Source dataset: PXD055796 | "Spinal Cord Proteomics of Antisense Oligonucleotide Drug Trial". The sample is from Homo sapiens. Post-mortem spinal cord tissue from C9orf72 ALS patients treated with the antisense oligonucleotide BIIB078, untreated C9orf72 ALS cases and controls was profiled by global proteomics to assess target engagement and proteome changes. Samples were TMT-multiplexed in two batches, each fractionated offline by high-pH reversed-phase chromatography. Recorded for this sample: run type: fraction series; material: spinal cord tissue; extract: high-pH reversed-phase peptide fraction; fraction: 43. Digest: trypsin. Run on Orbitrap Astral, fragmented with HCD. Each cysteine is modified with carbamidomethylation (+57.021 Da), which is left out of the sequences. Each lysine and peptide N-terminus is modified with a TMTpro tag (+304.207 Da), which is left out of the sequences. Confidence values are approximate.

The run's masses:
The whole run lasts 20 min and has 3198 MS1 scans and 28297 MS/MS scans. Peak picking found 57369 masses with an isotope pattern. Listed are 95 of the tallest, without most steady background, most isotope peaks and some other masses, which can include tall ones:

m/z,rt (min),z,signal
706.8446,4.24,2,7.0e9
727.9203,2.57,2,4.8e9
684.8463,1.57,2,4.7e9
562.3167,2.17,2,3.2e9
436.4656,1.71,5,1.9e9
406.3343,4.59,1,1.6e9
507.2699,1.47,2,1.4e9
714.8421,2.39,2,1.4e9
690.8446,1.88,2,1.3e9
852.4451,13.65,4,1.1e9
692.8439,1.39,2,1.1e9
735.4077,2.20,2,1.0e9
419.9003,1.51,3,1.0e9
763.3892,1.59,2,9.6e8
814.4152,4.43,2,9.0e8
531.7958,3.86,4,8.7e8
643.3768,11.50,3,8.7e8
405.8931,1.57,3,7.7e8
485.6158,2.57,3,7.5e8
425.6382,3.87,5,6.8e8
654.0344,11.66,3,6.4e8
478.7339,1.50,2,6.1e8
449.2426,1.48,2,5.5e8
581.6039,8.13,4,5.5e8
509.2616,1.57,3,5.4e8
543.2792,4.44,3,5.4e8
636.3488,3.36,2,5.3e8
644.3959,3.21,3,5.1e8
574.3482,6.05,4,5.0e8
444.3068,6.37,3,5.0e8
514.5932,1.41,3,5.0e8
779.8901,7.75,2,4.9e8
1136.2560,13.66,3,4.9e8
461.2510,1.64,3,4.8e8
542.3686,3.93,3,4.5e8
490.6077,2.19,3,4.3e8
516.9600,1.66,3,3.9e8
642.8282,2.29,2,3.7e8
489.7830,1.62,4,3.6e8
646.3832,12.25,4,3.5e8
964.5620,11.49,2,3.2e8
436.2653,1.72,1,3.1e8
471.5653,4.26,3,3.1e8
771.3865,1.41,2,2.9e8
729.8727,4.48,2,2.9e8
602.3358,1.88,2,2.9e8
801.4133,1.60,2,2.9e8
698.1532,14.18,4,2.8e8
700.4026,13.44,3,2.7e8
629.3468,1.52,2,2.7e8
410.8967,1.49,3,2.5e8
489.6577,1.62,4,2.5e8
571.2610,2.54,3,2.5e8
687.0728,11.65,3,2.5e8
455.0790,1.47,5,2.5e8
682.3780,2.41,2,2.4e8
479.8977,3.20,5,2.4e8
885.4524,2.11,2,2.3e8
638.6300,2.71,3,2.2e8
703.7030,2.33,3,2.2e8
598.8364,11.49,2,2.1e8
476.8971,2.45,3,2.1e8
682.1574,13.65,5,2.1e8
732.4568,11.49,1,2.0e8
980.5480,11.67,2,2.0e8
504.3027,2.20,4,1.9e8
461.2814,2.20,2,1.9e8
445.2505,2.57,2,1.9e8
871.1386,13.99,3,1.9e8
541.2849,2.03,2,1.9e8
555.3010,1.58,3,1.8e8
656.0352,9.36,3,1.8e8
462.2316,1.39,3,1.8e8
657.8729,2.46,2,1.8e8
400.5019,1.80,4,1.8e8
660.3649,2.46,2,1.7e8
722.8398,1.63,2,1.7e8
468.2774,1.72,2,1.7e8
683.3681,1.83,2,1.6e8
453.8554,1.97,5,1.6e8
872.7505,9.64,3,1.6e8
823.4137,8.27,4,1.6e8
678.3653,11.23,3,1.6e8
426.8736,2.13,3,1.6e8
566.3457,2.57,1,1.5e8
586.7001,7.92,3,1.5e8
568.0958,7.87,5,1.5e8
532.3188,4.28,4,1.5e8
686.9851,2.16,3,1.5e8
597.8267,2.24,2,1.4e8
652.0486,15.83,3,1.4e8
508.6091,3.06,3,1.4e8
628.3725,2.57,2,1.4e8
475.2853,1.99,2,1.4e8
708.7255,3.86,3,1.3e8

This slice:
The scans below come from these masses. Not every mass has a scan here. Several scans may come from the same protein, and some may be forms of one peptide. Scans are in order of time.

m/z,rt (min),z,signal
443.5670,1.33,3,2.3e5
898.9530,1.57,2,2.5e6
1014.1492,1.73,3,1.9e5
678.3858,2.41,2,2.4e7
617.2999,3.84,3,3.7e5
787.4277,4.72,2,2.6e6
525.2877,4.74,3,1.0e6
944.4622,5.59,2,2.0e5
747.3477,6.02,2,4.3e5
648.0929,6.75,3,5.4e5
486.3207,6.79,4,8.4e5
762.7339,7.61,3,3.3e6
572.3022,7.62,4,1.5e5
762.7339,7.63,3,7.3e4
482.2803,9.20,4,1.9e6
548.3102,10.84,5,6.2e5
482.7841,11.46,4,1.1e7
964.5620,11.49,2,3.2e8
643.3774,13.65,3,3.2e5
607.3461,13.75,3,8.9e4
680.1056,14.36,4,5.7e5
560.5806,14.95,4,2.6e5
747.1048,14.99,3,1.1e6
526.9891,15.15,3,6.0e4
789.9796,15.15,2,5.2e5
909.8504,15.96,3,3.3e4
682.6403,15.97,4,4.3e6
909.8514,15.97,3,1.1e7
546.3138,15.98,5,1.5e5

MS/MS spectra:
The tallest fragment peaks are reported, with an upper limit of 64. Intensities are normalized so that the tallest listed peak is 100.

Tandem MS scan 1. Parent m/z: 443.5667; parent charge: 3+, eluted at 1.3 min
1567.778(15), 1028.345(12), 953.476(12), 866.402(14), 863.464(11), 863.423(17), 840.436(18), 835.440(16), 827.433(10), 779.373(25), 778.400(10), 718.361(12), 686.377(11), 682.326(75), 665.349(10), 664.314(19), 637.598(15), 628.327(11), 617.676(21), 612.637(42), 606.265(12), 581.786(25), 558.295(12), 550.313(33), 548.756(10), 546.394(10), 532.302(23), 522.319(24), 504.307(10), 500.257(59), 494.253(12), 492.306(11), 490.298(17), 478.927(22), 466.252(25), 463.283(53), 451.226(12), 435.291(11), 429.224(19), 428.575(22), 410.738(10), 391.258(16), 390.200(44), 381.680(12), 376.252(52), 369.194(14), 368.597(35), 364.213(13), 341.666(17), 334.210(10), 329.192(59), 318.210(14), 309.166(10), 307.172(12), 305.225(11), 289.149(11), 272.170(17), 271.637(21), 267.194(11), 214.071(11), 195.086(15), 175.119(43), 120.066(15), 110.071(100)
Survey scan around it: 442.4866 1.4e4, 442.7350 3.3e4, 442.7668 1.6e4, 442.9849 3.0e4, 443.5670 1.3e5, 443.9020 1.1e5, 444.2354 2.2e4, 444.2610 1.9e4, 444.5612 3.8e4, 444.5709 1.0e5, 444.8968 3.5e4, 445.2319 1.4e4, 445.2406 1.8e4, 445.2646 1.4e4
Ion assignments:
175.119  y1
272.170  y2
329.192  y3
466.252  y4
682.326  y6
341.666  y6++
779.373  y7
866.402  y8
376.252  b1
463.283  b2
550.313  b3
289.149  y5-H2O++
664.314  y6-H2O
381.680  y7-NH3++
532.302  b3-H2O
435.291  a2
522.319  a3
195.086  HG internal
110.071  immonium H
Proposed peptide: ASSPSEHGPR
Certainty: 99%
Could also be: none found
From: Three-prime repair exonuclease 1 (TREX1, Q9NSU2)

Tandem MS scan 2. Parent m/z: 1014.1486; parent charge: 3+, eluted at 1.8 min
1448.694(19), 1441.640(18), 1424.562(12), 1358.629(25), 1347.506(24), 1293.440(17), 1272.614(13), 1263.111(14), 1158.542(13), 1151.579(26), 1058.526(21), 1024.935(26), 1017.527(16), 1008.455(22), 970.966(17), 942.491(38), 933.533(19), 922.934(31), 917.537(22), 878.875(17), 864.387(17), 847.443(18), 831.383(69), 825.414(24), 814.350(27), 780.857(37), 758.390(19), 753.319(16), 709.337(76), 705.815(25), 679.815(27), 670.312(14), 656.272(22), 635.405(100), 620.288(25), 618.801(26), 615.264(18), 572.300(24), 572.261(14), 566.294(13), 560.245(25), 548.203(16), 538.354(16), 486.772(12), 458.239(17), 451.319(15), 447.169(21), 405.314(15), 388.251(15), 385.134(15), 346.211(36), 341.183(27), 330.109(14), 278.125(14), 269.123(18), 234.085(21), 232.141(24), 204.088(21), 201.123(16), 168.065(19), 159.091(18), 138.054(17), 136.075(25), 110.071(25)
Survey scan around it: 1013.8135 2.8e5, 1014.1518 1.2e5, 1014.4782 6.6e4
Ion assignments:
451.319  y1
538.354  y2
635.405  y3
933.533  y6
942.491  b6
1024.935  b16++
486.772  y7-H2O++
670.312  b10-H2O++
110.071  immonium H
Proposed peptide: HTPNTSDNEGSDTEVCGPNSPSK as its M+2 isotope
Certainty: 70%
Could also be: none found
From: PDZ domain-containing protein 8 (PDZD8, Q8NEN9), if the peptide is right

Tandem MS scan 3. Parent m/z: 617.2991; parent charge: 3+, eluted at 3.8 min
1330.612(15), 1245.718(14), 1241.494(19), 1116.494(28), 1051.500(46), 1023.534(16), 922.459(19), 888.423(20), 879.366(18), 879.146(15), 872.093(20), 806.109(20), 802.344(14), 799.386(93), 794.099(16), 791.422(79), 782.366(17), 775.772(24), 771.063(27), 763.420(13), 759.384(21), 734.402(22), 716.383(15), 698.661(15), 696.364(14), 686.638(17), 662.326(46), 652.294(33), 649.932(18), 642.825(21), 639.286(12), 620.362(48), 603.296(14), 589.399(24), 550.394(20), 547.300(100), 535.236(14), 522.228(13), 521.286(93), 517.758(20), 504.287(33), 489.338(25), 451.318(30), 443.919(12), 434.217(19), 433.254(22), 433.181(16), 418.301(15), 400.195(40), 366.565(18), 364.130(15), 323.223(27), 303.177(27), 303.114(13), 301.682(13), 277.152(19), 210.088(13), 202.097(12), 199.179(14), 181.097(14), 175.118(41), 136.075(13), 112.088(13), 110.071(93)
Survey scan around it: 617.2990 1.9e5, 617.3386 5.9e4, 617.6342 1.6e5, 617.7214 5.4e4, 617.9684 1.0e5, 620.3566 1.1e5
Ion assignments:
175.118  y1
303.177  y2
434.217  y3
547.300  y4
662.326  y5
799.386  y6
400.195  y6++
1116.494  y9
521.286  b2
620.362  b3
734.402  b4
791.422  b5
922.459  b6
1051.500  b7
652.294  b9++
782.366  y6-NH3
716.383  b4-H2O
763.420  a5
110.071  immonium H
112.088  immonium R-NH3
Proposed peptide: SEVNGMEHDLMQR
Certainty: 99%
Could also be: none found
From: TGF-beta-activated kinase 1 and MAP3K7-binding protein 3 (TAB3, Q8N5C8)

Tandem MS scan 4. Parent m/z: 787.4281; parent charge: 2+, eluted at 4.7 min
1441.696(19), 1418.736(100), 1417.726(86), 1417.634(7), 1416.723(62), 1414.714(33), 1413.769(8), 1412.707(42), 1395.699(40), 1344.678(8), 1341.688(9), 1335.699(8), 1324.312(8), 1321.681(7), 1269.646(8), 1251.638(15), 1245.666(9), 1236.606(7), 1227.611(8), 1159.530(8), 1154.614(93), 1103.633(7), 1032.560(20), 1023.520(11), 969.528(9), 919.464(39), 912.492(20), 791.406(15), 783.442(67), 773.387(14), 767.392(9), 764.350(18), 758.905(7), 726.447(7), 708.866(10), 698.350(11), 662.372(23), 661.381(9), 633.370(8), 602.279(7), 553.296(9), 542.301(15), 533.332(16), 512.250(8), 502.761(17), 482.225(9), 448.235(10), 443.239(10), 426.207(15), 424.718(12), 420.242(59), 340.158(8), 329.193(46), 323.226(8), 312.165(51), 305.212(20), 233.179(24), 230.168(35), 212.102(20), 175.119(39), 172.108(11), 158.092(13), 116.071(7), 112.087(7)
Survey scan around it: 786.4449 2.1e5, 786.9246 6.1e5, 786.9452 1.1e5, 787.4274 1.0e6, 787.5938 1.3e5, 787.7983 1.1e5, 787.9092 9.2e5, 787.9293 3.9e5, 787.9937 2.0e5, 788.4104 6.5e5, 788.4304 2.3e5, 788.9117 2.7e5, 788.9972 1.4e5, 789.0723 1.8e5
Ion assignments:
175.119  y1
329.193  y3
443.239  y4
542.301  y5
783.442  y8
912.492  y9
1154.614  y11
420.242  b1
533.332  b2
662.372  b3
791.406  b4
919.464  b6
1032.560  b7
1245.666  b9
158.092  y1-NH3
312.165  y3-NH3
426.207  y4-NH3
448.235  y9-NH3++
1023.520  y10-H2O
773.387  b4-H2O
212.102  NP internal
112.087  immonium R-NH3
305.212  intact tag
Proposed peptide: DIEEGAIVNPGR
Certainty: 99%
Could also be: none found
From: Receptor-type tyrosine-protein phosphatase zeta (PTPRZ1, P23471)

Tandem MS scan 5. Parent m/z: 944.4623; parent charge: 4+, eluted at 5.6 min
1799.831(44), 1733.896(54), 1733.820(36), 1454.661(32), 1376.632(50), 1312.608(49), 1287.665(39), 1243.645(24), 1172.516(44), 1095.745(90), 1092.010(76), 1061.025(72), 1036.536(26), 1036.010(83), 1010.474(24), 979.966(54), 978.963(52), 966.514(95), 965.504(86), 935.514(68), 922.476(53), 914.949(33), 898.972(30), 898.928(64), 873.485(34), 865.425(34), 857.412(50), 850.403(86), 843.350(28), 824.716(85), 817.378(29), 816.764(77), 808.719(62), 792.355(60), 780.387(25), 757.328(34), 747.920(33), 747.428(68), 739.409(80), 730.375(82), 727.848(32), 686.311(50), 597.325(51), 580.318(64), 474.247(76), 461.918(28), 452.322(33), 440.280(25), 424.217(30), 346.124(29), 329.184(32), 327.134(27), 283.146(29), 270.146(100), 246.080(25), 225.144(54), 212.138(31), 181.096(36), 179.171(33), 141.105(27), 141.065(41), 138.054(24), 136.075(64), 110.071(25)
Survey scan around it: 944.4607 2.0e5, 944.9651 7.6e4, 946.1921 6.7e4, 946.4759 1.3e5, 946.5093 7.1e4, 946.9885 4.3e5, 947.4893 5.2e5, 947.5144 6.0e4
Ion assignments:
739.409  y7
965.504  y9
1036.536  y10
597.325  b2
978.963  b16++
1092.010  b18++
474.247  y9-H2O++
1287.665  y13-H2O
730.375  y15-H2O++
898.928  b14-H2O++
270.146  ATP internal
136.075  immonium Y
966.514  y9 M+1
Proposed peptide: EYLYGGGRDEEPSGAAPEGGATPTAAPETPAPPTR as its M+1 isotope
Certainty: 60%
Could also be: none found
From: PDZ domain-containing protein 8 (PDZD8, Q8NEN9), if the peptide is right

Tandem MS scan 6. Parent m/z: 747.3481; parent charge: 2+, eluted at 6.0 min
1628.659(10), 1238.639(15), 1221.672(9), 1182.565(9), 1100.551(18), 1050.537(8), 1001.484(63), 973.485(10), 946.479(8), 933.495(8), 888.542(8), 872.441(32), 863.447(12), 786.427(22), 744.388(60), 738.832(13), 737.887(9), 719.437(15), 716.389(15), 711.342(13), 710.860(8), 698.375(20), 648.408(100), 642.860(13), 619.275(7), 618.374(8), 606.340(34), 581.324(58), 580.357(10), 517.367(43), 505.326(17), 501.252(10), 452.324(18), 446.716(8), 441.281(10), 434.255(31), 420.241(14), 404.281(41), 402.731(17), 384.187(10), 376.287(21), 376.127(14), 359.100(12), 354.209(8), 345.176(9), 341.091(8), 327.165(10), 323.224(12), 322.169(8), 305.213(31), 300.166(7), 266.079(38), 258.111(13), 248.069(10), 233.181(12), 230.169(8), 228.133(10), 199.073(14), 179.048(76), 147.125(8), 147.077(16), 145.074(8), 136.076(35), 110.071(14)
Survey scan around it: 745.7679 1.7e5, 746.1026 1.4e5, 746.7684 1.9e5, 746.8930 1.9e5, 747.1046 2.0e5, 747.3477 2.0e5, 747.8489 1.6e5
Ion assignments:
179.048  y1
266.079  y2
434.255  b1
581.324  b2
744.388  b3
872.441  b4
1001.484  b5
1100.551  b6
248.069  y2-H2O
376.127  y3-H2O
716.389  a3
973.485  a5
738.832  precursor-NH3++
136.076  immonium Y
305.213  intact tag
Proposed peptide: EFYQEVQSC
Certainty: 99%
Could also be: none found
From: Receptor-type tyrosine-protein phosphatase zeta (PTPRZ1, P23471)

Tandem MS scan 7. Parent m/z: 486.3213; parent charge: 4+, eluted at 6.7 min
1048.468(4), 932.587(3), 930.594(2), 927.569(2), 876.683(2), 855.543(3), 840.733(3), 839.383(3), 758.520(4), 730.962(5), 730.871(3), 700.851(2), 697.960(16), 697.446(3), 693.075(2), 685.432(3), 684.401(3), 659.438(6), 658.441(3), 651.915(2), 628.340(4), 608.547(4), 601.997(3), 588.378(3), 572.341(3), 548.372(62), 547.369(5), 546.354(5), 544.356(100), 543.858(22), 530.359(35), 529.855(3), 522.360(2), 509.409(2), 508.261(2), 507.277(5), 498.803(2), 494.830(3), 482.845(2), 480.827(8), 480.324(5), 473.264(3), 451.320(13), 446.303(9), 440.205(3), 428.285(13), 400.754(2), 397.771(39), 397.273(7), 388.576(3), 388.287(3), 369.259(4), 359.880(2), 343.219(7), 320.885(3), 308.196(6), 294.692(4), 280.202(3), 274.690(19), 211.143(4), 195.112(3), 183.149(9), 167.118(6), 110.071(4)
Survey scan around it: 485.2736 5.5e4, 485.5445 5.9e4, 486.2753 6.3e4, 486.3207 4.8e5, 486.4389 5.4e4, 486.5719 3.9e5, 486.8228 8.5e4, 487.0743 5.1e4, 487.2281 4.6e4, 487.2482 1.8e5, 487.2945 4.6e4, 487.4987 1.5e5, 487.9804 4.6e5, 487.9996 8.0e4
Ion assignments:
451.320  y1
548.372  y2
274.690  y2++
758.520  y4
428.285  y5++
369.259  b1++
397.771  b2++
446.303  b3++
494.830  b4++
544.356  b5++
697.960  b8++
530.359  y2-H2O
167.118  PP-CO internal
183.149  PL-CO internal
195.112  PP internal
211.143  PL internal
308.196  PPL internal
Proposed peptide: KGPPVPPLPK
Certainty: 99%
Could also be: none found
From: Amphiphysin (AMPH, P49418)

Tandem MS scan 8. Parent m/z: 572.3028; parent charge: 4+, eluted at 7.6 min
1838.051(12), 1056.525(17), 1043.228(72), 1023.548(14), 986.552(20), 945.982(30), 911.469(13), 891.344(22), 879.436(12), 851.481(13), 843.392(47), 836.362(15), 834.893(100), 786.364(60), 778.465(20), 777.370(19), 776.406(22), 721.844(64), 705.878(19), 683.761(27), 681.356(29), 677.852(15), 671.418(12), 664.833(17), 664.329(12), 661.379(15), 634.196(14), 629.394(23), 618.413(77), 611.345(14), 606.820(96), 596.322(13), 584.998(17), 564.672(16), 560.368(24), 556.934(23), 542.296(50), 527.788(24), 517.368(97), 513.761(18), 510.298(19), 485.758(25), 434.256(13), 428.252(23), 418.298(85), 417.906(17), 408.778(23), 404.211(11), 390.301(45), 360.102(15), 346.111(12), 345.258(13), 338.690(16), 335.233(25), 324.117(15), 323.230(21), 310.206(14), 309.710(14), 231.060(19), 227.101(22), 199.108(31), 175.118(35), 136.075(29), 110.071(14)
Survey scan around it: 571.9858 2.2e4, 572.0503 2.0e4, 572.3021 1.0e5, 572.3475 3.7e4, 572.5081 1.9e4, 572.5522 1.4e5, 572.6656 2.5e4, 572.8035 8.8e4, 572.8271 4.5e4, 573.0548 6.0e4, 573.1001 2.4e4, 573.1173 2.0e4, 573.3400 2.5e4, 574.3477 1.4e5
Ion assignments:
175.118  y1
428.252  y7++
485.758  y8++
542.296  y9++
606.820  y10++
664.329  y11++
721.844  y12++
786.364  y13++
834.893  y14++
556.934  y14+++
418.298  b1
517.368  b2
618.413  b3
1056.525  b16++
596.322  y5-NH3
777.370  y13-H2O++
390.301  a1
199.108  TP internal
227.101  PE internal
231.060  DD internal
360.102  EDD internal
664.833  y11++ M+1
Proposed peptide: LVTPEDDELDELRPGQR
Certainty: 99%
Could also be: none found
From: Protein VAC14 homolog (VAC14, Q08AM6)

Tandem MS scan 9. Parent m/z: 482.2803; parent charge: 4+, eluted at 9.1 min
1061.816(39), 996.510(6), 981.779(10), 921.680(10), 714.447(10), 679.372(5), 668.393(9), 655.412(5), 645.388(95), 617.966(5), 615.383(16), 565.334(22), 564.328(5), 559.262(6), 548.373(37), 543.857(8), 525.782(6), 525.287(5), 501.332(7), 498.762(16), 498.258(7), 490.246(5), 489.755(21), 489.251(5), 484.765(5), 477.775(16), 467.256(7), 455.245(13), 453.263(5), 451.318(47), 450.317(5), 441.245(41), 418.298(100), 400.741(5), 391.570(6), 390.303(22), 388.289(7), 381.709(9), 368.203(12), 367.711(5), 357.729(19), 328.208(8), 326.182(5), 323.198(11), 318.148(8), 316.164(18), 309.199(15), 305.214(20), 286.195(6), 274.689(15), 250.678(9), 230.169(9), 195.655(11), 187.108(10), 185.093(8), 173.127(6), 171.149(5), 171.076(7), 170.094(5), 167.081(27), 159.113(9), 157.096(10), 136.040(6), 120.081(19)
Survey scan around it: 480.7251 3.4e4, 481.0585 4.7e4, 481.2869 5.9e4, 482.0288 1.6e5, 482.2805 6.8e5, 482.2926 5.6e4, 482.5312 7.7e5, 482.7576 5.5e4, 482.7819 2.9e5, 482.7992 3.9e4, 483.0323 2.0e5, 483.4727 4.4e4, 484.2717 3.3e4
Ion assignments:
451.318  y1
548.373  y2
274.689  y2++
418.298  b1
565.334  b2
679.372  b3
996.510  b6
309.199  y3-H2O++
714.447  y4-H2O
357.729  y4-H2O++
501.332  b2-CH4SO
390.303  a1
477.775  precursor-H2O++++
120.081  immonium F
305.214  intact tag
Proposed peptide: IM[+15.9949]NT[-18.0106]FSVVPSPK
Certainty: 65%
Could also be: IM[+15.9949]NTFSVVPS[-18.0106]PK (20%)
The site of the modification is ambiguous.
From: Tubulin beta chain (TUBB, P07437) (or a close relative)

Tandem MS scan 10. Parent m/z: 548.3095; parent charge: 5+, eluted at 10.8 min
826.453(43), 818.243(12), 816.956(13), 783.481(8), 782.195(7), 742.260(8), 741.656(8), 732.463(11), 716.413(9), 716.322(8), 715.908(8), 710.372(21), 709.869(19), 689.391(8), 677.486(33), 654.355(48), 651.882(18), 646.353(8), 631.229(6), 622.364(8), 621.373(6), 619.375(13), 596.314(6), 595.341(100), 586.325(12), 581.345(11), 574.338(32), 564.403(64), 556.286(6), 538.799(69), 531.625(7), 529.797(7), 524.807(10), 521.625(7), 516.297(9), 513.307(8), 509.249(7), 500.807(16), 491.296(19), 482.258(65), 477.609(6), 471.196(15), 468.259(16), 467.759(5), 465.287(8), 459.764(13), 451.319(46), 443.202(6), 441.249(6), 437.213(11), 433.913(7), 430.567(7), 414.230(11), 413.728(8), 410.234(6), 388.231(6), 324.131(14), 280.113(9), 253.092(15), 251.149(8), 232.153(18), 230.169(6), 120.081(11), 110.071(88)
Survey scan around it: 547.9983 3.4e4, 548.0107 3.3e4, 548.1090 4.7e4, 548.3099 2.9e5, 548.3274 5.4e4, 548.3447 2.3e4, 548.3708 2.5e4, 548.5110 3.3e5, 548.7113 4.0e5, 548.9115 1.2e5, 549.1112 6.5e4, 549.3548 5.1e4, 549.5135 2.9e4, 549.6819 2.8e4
Ion assignments:
451.319  y1
564.403  y2
677.486  y3
465.287  y5++
500.807  y6++
574.338  y7++
654.355  y8++
491.296  b1
689.391  b3
826.453  b4
413.728  b4++
482.258  b5++
538.799  b6++
595.341  b7++
651.882  b8++
715.908  b9++
477.609  b9+++
709.869  y9-NH3++
529.797  b6-H2O++
251.149  HL internal
253.092  DH internal
324.131  ADH internal
437.213  ADHI internal
471.196  FADH internal
110.071  immonium H
120.081  immonium F
710.372  y9-NH3++ M+1
716.413  b9++ M+1
Proposed peptide: WPTHHLLIQCFADHILK
Certainty: 99%
Could also be: none found
From: Ferrochelatase, mitochondrial (FECH, P22830)

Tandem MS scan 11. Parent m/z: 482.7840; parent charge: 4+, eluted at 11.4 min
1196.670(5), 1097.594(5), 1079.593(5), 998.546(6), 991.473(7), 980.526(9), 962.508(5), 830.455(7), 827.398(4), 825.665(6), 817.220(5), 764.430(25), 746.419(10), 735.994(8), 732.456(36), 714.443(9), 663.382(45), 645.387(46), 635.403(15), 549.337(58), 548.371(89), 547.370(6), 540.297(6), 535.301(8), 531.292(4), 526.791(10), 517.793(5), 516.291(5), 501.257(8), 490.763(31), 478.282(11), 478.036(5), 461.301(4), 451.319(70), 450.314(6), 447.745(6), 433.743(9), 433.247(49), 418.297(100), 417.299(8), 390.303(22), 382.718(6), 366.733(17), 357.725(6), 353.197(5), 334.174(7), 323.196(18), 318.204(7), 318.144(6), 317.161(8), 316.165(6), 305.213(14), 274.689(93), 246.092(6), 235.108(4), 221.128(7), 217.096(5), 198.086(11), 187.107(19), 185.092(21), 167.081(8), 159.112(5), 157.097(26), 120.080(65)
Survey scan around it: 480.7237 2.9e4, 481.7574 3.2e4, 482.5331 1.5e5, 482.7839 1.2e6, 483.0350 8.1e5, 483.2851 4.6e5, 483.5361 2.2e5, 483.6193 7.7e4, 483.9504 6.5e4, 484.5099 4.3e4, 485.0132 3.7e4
Ion assignments:
451.319  y1
548.371  y2
274.689  y2++
635.403  y3
318.204  y3++
732.456  y4
366.733  y4++
418.297  b1
549.337  b2
663.382  b3
764.430  b4
1097.594  b7
1196.670  b8
714.443  y4-H2O
357.725  y4-H2O++
746.419  b4-H2O
980.526  b6-H2O
1079.593  b7-H2O
390.303  a1
478.282  precursor-H2O++++
157.097  PS-CO internal
159.112  SV-CO internal
167.081  PS-H2O internal
185.092  PS internal
187.107  SV internal
217.096  FS-H2O internal
235.108  FS internal
246.092  MN internal
316.165  FSV-H2O internal
334.174  FSV internal
120.080  immonium F
305.213  intact tag
Proposed peptide: IMNTFSVVPSPK
Certainty: 99%
Could also be: none found
From: Tubulin beta chain (TUBB, P07437) (or a close relative)

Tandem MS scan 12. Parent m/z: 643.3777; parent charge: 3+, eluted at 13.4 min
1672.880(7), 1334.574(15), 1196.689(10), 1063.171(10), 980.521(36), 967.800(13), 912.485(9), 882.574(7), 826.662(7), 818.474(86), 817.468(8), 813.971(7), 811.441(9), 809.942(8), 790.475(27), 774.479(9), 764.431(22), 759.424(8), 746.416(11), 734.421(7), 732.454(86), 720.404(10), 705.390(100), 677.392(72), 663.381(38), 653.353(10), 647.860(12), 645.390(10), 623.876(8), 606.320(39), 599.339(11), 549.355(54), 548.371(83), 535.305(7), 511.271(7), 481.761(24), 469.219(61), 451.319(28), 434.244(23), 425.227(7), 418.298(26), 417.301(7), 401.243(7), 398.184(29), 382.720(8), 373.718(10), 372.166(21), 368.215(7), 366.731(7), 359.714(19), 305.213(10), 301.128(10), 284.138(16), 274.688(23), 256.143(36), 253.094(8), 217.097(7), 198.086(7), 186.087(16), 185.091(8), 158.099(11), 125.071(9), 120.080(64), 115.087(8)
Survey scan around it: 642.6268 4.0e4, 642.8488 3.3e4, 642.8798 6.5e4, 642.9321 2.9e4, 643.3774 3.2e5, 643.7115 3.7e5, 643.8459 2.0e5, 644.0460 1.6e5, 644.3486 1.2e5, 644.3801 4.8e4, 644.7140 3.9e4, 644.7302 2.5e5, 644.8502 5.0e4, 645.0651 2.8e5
The same neutral mass as scan 11, at another charge, but 2 min later. The peaks in common include scan 11's b1, b3, b4, y1, y2, y2++, y4 and y4++.
Ion assignments:
451.319  y1
548.371  y2
274.688  y2++
732.454  y4
366.731  y4++
418.298  b1
663.381  b3
764.431  b4
746.416  b4-H2O
980.521  b6-H2O
120.080  immonium F
305.213  intact tag
Proposed peptide: IMNTFSVVPSPK
Certainty: 99%
Could also be: none found
From: Tubulin beta chain (TUBB, P07437) (or a close relative)

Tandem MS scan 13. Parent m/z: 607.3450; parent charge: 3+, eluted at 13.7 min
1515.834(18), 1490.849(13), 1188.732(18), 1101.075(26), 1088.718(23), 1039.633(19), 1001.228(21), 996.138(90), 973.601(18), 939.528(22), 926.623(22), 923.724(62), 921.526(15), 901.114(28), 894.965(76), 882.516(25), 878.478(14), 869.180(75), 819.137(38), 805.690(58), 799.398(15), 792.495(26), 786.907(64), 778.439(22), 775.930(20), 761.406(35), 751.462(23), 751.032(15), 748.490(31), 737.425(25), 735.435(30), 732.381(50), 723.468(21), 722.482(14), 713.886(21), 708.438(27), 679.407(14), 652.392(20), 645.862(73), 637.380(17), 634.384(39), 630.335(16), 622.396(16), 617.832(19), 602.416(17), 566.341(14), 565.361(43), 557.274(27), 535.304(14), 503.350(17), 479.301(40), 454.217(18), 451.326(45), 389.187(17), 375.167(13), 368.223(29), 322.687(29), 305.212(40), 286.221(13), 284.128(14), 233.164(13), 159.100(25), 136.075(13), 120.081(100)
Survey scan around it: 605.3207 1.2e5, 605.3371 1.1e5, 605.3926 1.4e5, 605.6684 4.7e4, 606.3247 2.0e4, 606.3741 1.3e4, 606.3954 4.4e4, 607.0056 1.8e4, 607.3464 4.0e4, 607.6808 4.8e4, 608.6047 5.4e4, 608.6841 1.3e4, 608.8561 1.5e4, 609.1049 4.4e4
Ion assignments:
451.326  y1
566.341  y2
637.380  y3
565.361  b2
652.392  b3
751.462  b4
882.516  b5
939.528  b6
634.384  b3-H2O
921.526  b6-H2O
723.468  a4
120.081  immonium F
305.212  intact tag
Proposed peptide: IFSVMGFPADK
Certainty: 99%
Could also be: none found
From: Cyclin-dependent kinase 19 (CDK19, Q9BWU1)

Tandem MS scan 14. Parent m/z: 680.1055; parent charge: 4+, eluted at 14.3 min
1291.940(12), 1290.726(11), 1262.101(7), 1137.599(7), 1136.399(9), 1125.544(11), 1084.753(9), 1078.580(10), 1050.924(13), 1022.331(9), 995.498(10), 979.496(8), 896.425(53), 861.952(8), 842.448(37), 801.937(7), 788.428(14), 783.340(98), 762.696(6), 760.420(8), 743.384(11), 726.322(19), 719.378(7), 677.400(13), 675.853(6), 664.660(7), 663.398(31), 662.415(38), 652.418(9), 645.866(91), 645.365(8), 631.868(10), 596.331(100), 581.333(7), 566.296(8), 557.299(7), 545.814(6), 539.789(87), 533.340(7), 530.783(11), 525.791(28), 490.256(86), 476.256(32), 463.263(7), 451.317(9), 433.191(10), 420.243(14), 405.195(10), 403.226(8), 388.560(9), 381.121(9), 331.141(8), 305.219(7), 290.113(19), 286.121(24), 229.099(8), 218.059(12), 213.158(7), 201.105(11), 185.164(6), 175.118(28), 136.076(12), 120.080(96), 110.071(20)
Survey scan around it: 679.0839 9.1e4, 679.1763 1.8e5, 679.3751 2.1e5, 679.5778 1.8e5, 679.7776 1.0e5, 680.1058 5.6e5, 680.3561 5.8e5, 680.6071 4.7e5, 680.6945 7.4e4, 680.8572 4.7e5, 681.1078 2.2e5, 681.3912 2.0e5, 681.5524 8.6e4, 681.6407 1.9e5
Ion assignments:
175.118  y1
403.226  y3
566.296  y4
726.322  y5
783.340  y6
896.425  y7
995.498  y8
420.243  b1
557.299  b2
743.384  b3
842.448  b4
979.496  b5
490.256  b5++
1078.580  b6
539.789  b6++
596.331  b7++
1290.726  b8
645.866  b8++
463.263  b9+++
788.428  b11++
861.952  b12++
1125.544  y9-NH3
530.783  b6-H2O++
675.853  precursor-NH3++++
185.164  VL-CO internal
201.105  PM-CO internal
213.158  VL internal
218.059  GC internal
229.099  PM internal
286.121  PMG internal
331.141  IGC internal
381.121  GCY internal
433.191  PMGF internal
110.071  immonium H
120.080  immonium F
136.076  immonium Y
Proposed peptide: DHWVHVLVPMGFVIGCYLDR
Certainty: 99%
Could also be: none found
From: NADH dehydrogenase [ubiquinone] 1 beta subcomplex subunit 1 (NDUFB1, O75438)

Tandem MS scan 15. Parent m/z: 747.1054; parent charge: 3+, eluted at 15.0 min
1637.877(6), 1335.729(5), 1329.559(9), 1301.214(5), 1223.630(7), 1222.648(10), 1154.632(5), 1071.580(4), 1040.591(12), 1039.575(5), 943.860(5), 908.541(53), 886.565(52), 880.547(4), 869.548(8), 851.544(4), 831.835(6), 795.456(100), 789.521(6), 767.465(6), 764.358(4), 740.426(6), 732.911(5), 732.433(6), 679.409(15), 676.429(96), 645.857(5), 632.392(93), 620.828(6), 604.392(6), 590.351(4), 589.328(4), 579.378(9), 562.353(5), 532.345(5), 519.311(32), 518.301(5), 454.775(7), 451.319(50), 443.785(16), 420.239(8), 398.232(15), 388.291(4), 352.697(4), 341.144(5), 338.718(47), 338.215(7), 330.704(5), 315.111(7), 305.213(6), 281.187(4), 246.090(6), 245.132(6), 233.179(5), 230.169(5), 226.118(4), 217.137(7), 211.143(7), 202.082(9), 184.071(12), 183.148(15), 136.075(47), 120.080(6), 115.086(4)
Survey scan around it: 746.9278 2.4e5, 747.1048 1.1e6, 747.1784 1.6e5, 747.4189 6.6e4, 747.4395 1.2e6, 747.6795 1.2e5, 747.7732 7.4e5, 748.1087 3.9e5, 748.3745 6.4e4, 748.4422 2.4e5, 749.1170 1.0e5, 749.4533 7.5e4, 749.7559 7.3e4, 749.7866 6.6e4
Ion assignments:
451.319  y1
579.378  y2
676.429  y3
338.718  y3++
789.521  y4
886.565  y5
443.785  y5++
420.239  b1
519.311  b2
632.392  b3
795.456  b4
908.541  b5
1039.575  b6
562.353  y2-NH3
869.548  y5-NH3
1222.648  b8-H2O
1223.630  b8-NH3
1335.729  b9-H2O
604.392  a3
767.465  a4
880.547  a5
183.148  IP-CO internal
184.071  NS-H2O internal
202.082  NS internal
211.143  IP internal
217.137  LM-CO internal
226.118  PQ internal
245.132  LM internal
246.090  MN internal
136.075  immonium Y
305.213  intact tag
Proposed peptide: DVLYLMNSIPLPQK
Certainty: 99%
Could also be: none found
From: Intermembrane lipid transfer protein VPS13C (VPS13C, Q709C8)

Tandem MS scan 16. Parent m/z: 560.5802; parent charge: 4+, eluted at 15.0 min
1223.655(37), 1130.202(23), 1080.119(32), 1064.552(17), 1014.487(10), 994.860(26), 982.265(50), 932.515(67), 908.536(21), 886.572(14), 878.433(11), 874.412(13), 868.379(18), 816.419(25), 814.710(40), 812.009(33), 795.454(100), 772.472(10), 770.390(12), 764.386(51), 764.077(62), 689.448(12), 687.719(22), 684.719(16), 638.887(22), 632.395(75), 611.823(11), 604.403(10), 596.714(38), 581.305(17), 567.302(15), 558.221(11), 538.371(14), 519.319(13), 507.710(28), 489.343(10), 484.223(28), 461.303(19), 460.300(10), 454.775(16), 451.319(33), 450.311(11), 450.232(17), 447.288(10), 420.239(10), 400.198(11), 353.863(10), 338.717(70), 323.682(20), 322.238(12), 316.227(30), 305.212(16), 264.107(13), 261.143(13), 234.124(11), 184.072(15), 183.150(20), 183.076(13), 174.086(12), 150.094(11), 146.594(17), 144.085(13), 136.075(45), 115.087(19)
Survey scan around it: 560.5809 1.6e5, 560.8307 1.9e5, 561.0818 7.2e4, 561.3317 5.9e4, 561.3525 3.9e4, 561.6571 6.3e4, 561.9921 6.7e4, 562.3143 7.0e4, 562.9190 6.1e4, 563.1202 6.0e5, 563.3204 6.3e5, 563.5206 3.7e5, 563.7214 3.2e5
Same neutral mass as scan 15, in a different charge state and at about the same time. Recurring here: scan 15's b1, b3, b4, b5, y1, y3++ and y5.
Ion assignments:
451.319  y1
338.717  y3++
886.572  y5
420.239  b1
632.395  b3
795.454  b4
908.536  b5
604.403  a3
136.075  immonium Y
305.212  intact tag
Proposed peptide: DVLYLMNSIPLPQK
Certainty: 99%
Could also be: none found
From: Intermembrane lipid transfer protein VPS13C (VPS13C, Q709C8)

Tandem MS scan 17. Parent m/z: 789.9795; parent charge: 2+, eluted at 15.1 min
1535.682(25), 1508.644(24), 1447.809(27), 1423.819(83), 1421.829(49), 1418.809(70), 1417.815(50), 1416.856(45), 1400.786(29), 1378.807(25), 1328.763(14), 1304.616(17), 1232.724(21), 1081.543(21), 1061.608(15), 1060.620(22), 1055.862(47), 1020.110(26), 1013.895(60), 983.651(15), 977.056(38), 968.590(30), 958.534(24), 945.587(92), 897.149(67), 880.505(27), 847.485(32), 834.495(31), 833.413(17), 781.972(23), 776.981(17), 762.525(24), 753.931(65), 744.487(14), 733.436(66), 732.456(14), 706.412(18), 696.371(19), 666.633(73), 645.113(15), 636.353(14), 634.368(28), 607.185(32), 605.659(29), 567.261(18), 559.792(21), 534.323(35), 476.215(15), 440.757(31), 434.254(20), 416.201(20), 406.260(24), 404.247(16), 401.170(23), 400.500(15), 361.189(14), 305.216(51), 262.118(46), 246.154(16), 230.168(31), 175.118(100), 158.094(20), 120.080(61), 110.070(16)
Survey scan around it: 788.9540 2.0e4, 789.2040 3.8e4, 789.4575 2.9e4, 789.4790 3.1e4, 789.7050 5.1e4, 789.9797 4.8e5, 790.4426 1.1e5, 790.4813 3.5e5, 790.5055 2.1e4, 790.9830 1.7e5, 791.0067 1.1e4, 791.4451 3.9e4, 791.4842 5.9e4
Ion assignments:
175.118  y1
246.154  y2
945.587  y8
406.260  b1
634.368  b3
733.436  b4
880.505  b5
158.094  y1-NH3
120.080  immonium F
305.216  intact tag
Proposed peptide: TLDVFNIILAR
Certainty: 99%
Could also be: none found
From: Intermembrane lipid transfer protein VPS13C (VPS13C, Q709C8)

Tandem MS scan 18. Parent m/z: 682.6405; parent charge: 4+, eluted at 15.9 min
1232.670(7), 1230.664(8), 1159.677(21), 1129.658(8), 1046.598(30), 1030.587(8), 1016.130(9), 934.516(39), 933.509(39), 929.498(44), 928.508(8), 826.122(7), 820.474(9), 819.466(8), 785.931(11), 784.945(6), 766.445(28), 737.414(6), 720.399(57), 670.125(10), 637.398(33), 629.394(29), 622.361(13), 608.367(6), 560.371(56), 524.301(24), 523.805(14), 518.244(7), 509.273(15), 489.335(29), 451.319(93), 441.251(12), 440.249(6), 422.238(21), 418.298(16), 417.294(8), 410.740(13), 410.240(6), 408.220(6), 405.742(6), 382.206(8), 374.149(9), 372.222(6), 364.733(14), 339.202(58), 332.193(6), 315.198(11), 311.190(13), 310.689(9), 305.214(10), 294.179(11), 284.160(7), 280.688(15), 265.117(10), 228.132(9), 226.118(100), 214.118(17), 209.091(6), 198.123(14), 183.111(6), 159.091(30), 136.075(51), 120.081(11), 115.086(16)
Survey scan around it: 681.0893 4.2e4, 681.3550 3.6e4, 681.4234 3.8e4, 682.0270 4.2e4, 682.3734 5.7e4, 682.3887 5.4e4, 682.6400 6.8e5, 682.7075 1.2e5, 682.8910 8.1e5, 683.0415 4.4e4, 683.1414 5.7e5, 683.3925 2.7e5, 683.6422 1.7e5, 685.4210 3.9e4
Ion assignments:
451.319  y1
637.398  y2
766.445  y3
929.498  y4
1230.664  y7
784.945  y10++
418.298  b1
489.335  b2
560.371  b3
720.399  b4
819.466  b5
933.509  b6
1046.598  b7
1159.677  b8
310.689  y2-NH3++
198.123  PQ-CO internal
214.118  VN internal
226.118  PQ internal
228.132  NL internal
339.202  IPQ internal
374.149  CVN internal
440.249  PQIT internal
136.075  immonium Y
159.091  immonium W
305.214  intact tag
934.516  b6 M+1
Proposed peptide: LAACVNLIPQITSIYEWK
Certainty: 99%
Could also be: none found
From: Protein CutA (CUTA, O60888)

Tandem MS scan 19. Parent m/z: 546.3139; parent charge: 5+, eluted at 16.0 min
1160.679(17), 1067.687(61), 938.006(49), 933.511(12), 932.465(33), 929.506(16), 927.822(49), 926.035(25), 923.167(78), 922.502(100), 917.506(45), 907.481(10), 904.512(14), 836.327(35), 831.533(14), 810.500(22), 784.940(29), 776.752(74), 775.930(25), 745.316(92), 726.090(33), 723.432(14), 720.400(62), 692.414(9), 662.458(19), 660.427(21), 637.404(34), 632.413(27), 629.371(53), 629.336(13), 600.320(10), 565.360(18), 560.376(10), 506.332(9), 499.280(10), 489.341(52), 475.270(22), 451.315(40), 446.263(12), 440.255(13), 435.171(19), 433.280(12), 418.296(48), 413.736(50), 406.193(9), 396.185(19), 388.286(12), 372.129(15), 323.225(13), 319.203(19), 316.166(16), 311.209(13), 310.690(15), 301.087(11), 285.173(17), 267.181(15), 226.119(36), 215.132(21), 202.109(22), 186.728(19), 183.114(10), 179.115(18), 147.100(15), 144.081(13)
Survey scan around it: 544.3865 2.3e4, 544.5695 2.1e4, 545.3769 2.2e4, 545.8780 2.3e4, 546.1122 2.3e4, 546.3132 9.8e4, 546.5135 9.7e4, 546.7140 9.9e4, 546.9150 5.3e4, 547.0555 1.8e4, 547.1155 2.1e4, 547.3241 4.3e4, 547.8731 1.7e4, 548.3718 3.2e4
The same neutral mass as scan 18, at another charge and at about the same time. The peaks in common include scan 18's b2, b3, b4, b6, y1, y2, y4 and y10++.
Ion assignments:
451.315  y1
637.404  y2
319.203  y2++
929.506  y4
784.940  y10++
418.296  b1
489.341  b2
560.376  b3
720.400  b4
933.511  b6
310.690  y2-NH3++
775.930  y10-H2O++
Proposed peptide: LAACVNLIPQITSIYEWK
Certainty: 99%
Could also be: none found
From: Protein CutA (CUTA, O60888)

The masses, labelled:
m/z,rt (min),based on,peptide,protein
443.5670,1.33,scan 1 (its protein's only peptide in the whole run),ASSPSEHGPR,TREX1 (rests on one peptide)
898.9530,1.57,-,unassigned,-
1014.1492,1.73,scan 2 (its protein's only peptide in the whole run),HTPNTSDNEGSDTEVCGPNSPSK as its M+2 isotope (uncertain),"PDZD8, if the peptide is right (rests on one peptide)"
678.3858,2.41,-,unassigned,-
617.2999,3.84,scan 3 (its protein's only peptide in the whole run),SEVNGMEHDLMQR,TAB3 (rests on one peptide)
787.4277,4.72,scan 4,DIEEGAIVNPGR,PTPRZ1
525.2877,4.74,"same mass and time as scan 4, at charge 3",DIEEGAIVNPGR,PTPRZ1
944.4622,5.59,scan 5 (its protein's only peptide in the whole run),EYLYGGGRDEEPSGAAPEGGATPTAAPETPAPPTR as its M+1 isotope (uncertain),"PDZD8, if the peptide is right (rests on one peptide)"
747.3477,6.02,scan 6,EFYQEVQSC,PTPRZ1
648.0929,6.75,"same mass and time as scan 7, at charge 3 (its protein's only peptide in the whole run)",KGPPVPPLPK,AMPH (rests on one peptide)
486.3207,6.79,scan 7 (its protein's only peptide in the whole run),KGPPVPPLPK,AMPH (rests on one peptide)
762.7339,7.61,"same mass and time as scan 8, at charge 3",LVTPEDDELDELRPGQR,VAC14
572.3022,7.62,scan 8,LVTPEDDELDELRPGQR,VAC14
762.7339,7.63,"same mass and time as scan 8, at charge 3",LVTPEDDELDELRPGQR,VAC14
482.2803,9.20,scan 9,IM[+15.9949]NT[-18.0106]FSVVPSPK (site uncertain),TUBB (or a close relative)
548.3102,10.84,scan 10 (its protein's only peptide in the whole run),WPTHHLLIQCFADHILK,FECH (rests on one peptide)
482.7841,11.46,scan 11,IMNTFSVVPSPK,TUBB (or a close relative)
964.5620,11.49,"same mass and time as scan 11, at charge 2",IMNTFSVVPSPK,TUBB (or a close relative)
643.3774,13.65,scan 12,IMNTFSVVPSPK,TUBB (or a close relative)
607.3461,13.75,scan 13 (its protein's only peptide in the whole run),IFSVMGFPADK,CDK19 (rests on one peptide)
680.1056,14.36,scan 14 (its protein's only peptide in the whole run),DHWVHVLVPMGFVIGCYLDR,NDUFB1 (rests on one peptide)
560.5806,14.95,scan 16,DVLYLMNSIPLPQK,VPS13C
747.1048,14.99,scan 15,DVLYLMNSIPLPQK,VPS13C
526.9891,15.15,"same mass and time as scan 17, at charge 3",TLDVFNIILAR,VPS13C
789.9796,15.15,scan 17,TLDVFNIILAR,VPS13C
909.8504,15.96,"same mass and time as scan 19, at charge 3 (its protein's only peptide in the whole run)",LAACVNLIPQITSIYEWK,CUTA (rests on one peptide)
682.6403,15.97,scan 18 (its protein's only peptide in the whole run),LAACVNLIPQITSIYEWK,CUTA (rests on one peptide)
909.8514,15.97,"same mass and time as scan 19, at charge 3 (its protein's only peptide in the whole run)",LAACVNLIPQITSIYEWK,CUTA (rests on one peptide)
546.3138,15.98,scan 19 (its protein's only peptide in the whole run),LAACVNLIPQITSIYEWK,CUTA (rests on one peptide)

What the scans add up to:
- Scans 4 and 6: 2 peptides of Receptor-type tyrosine-protein phosphatase zeta (PTPRZ1, P23471). These scans cover residues 436-447 and 1726-1734 of its 2315 residues.
- Scans 15, 16 and 17: 2 peptides of Intermembrane lipid transfer protein VPS13C (VPS13C, Q709C8). These scans cover residues 435-445 and 824-837 of its 3753 residues.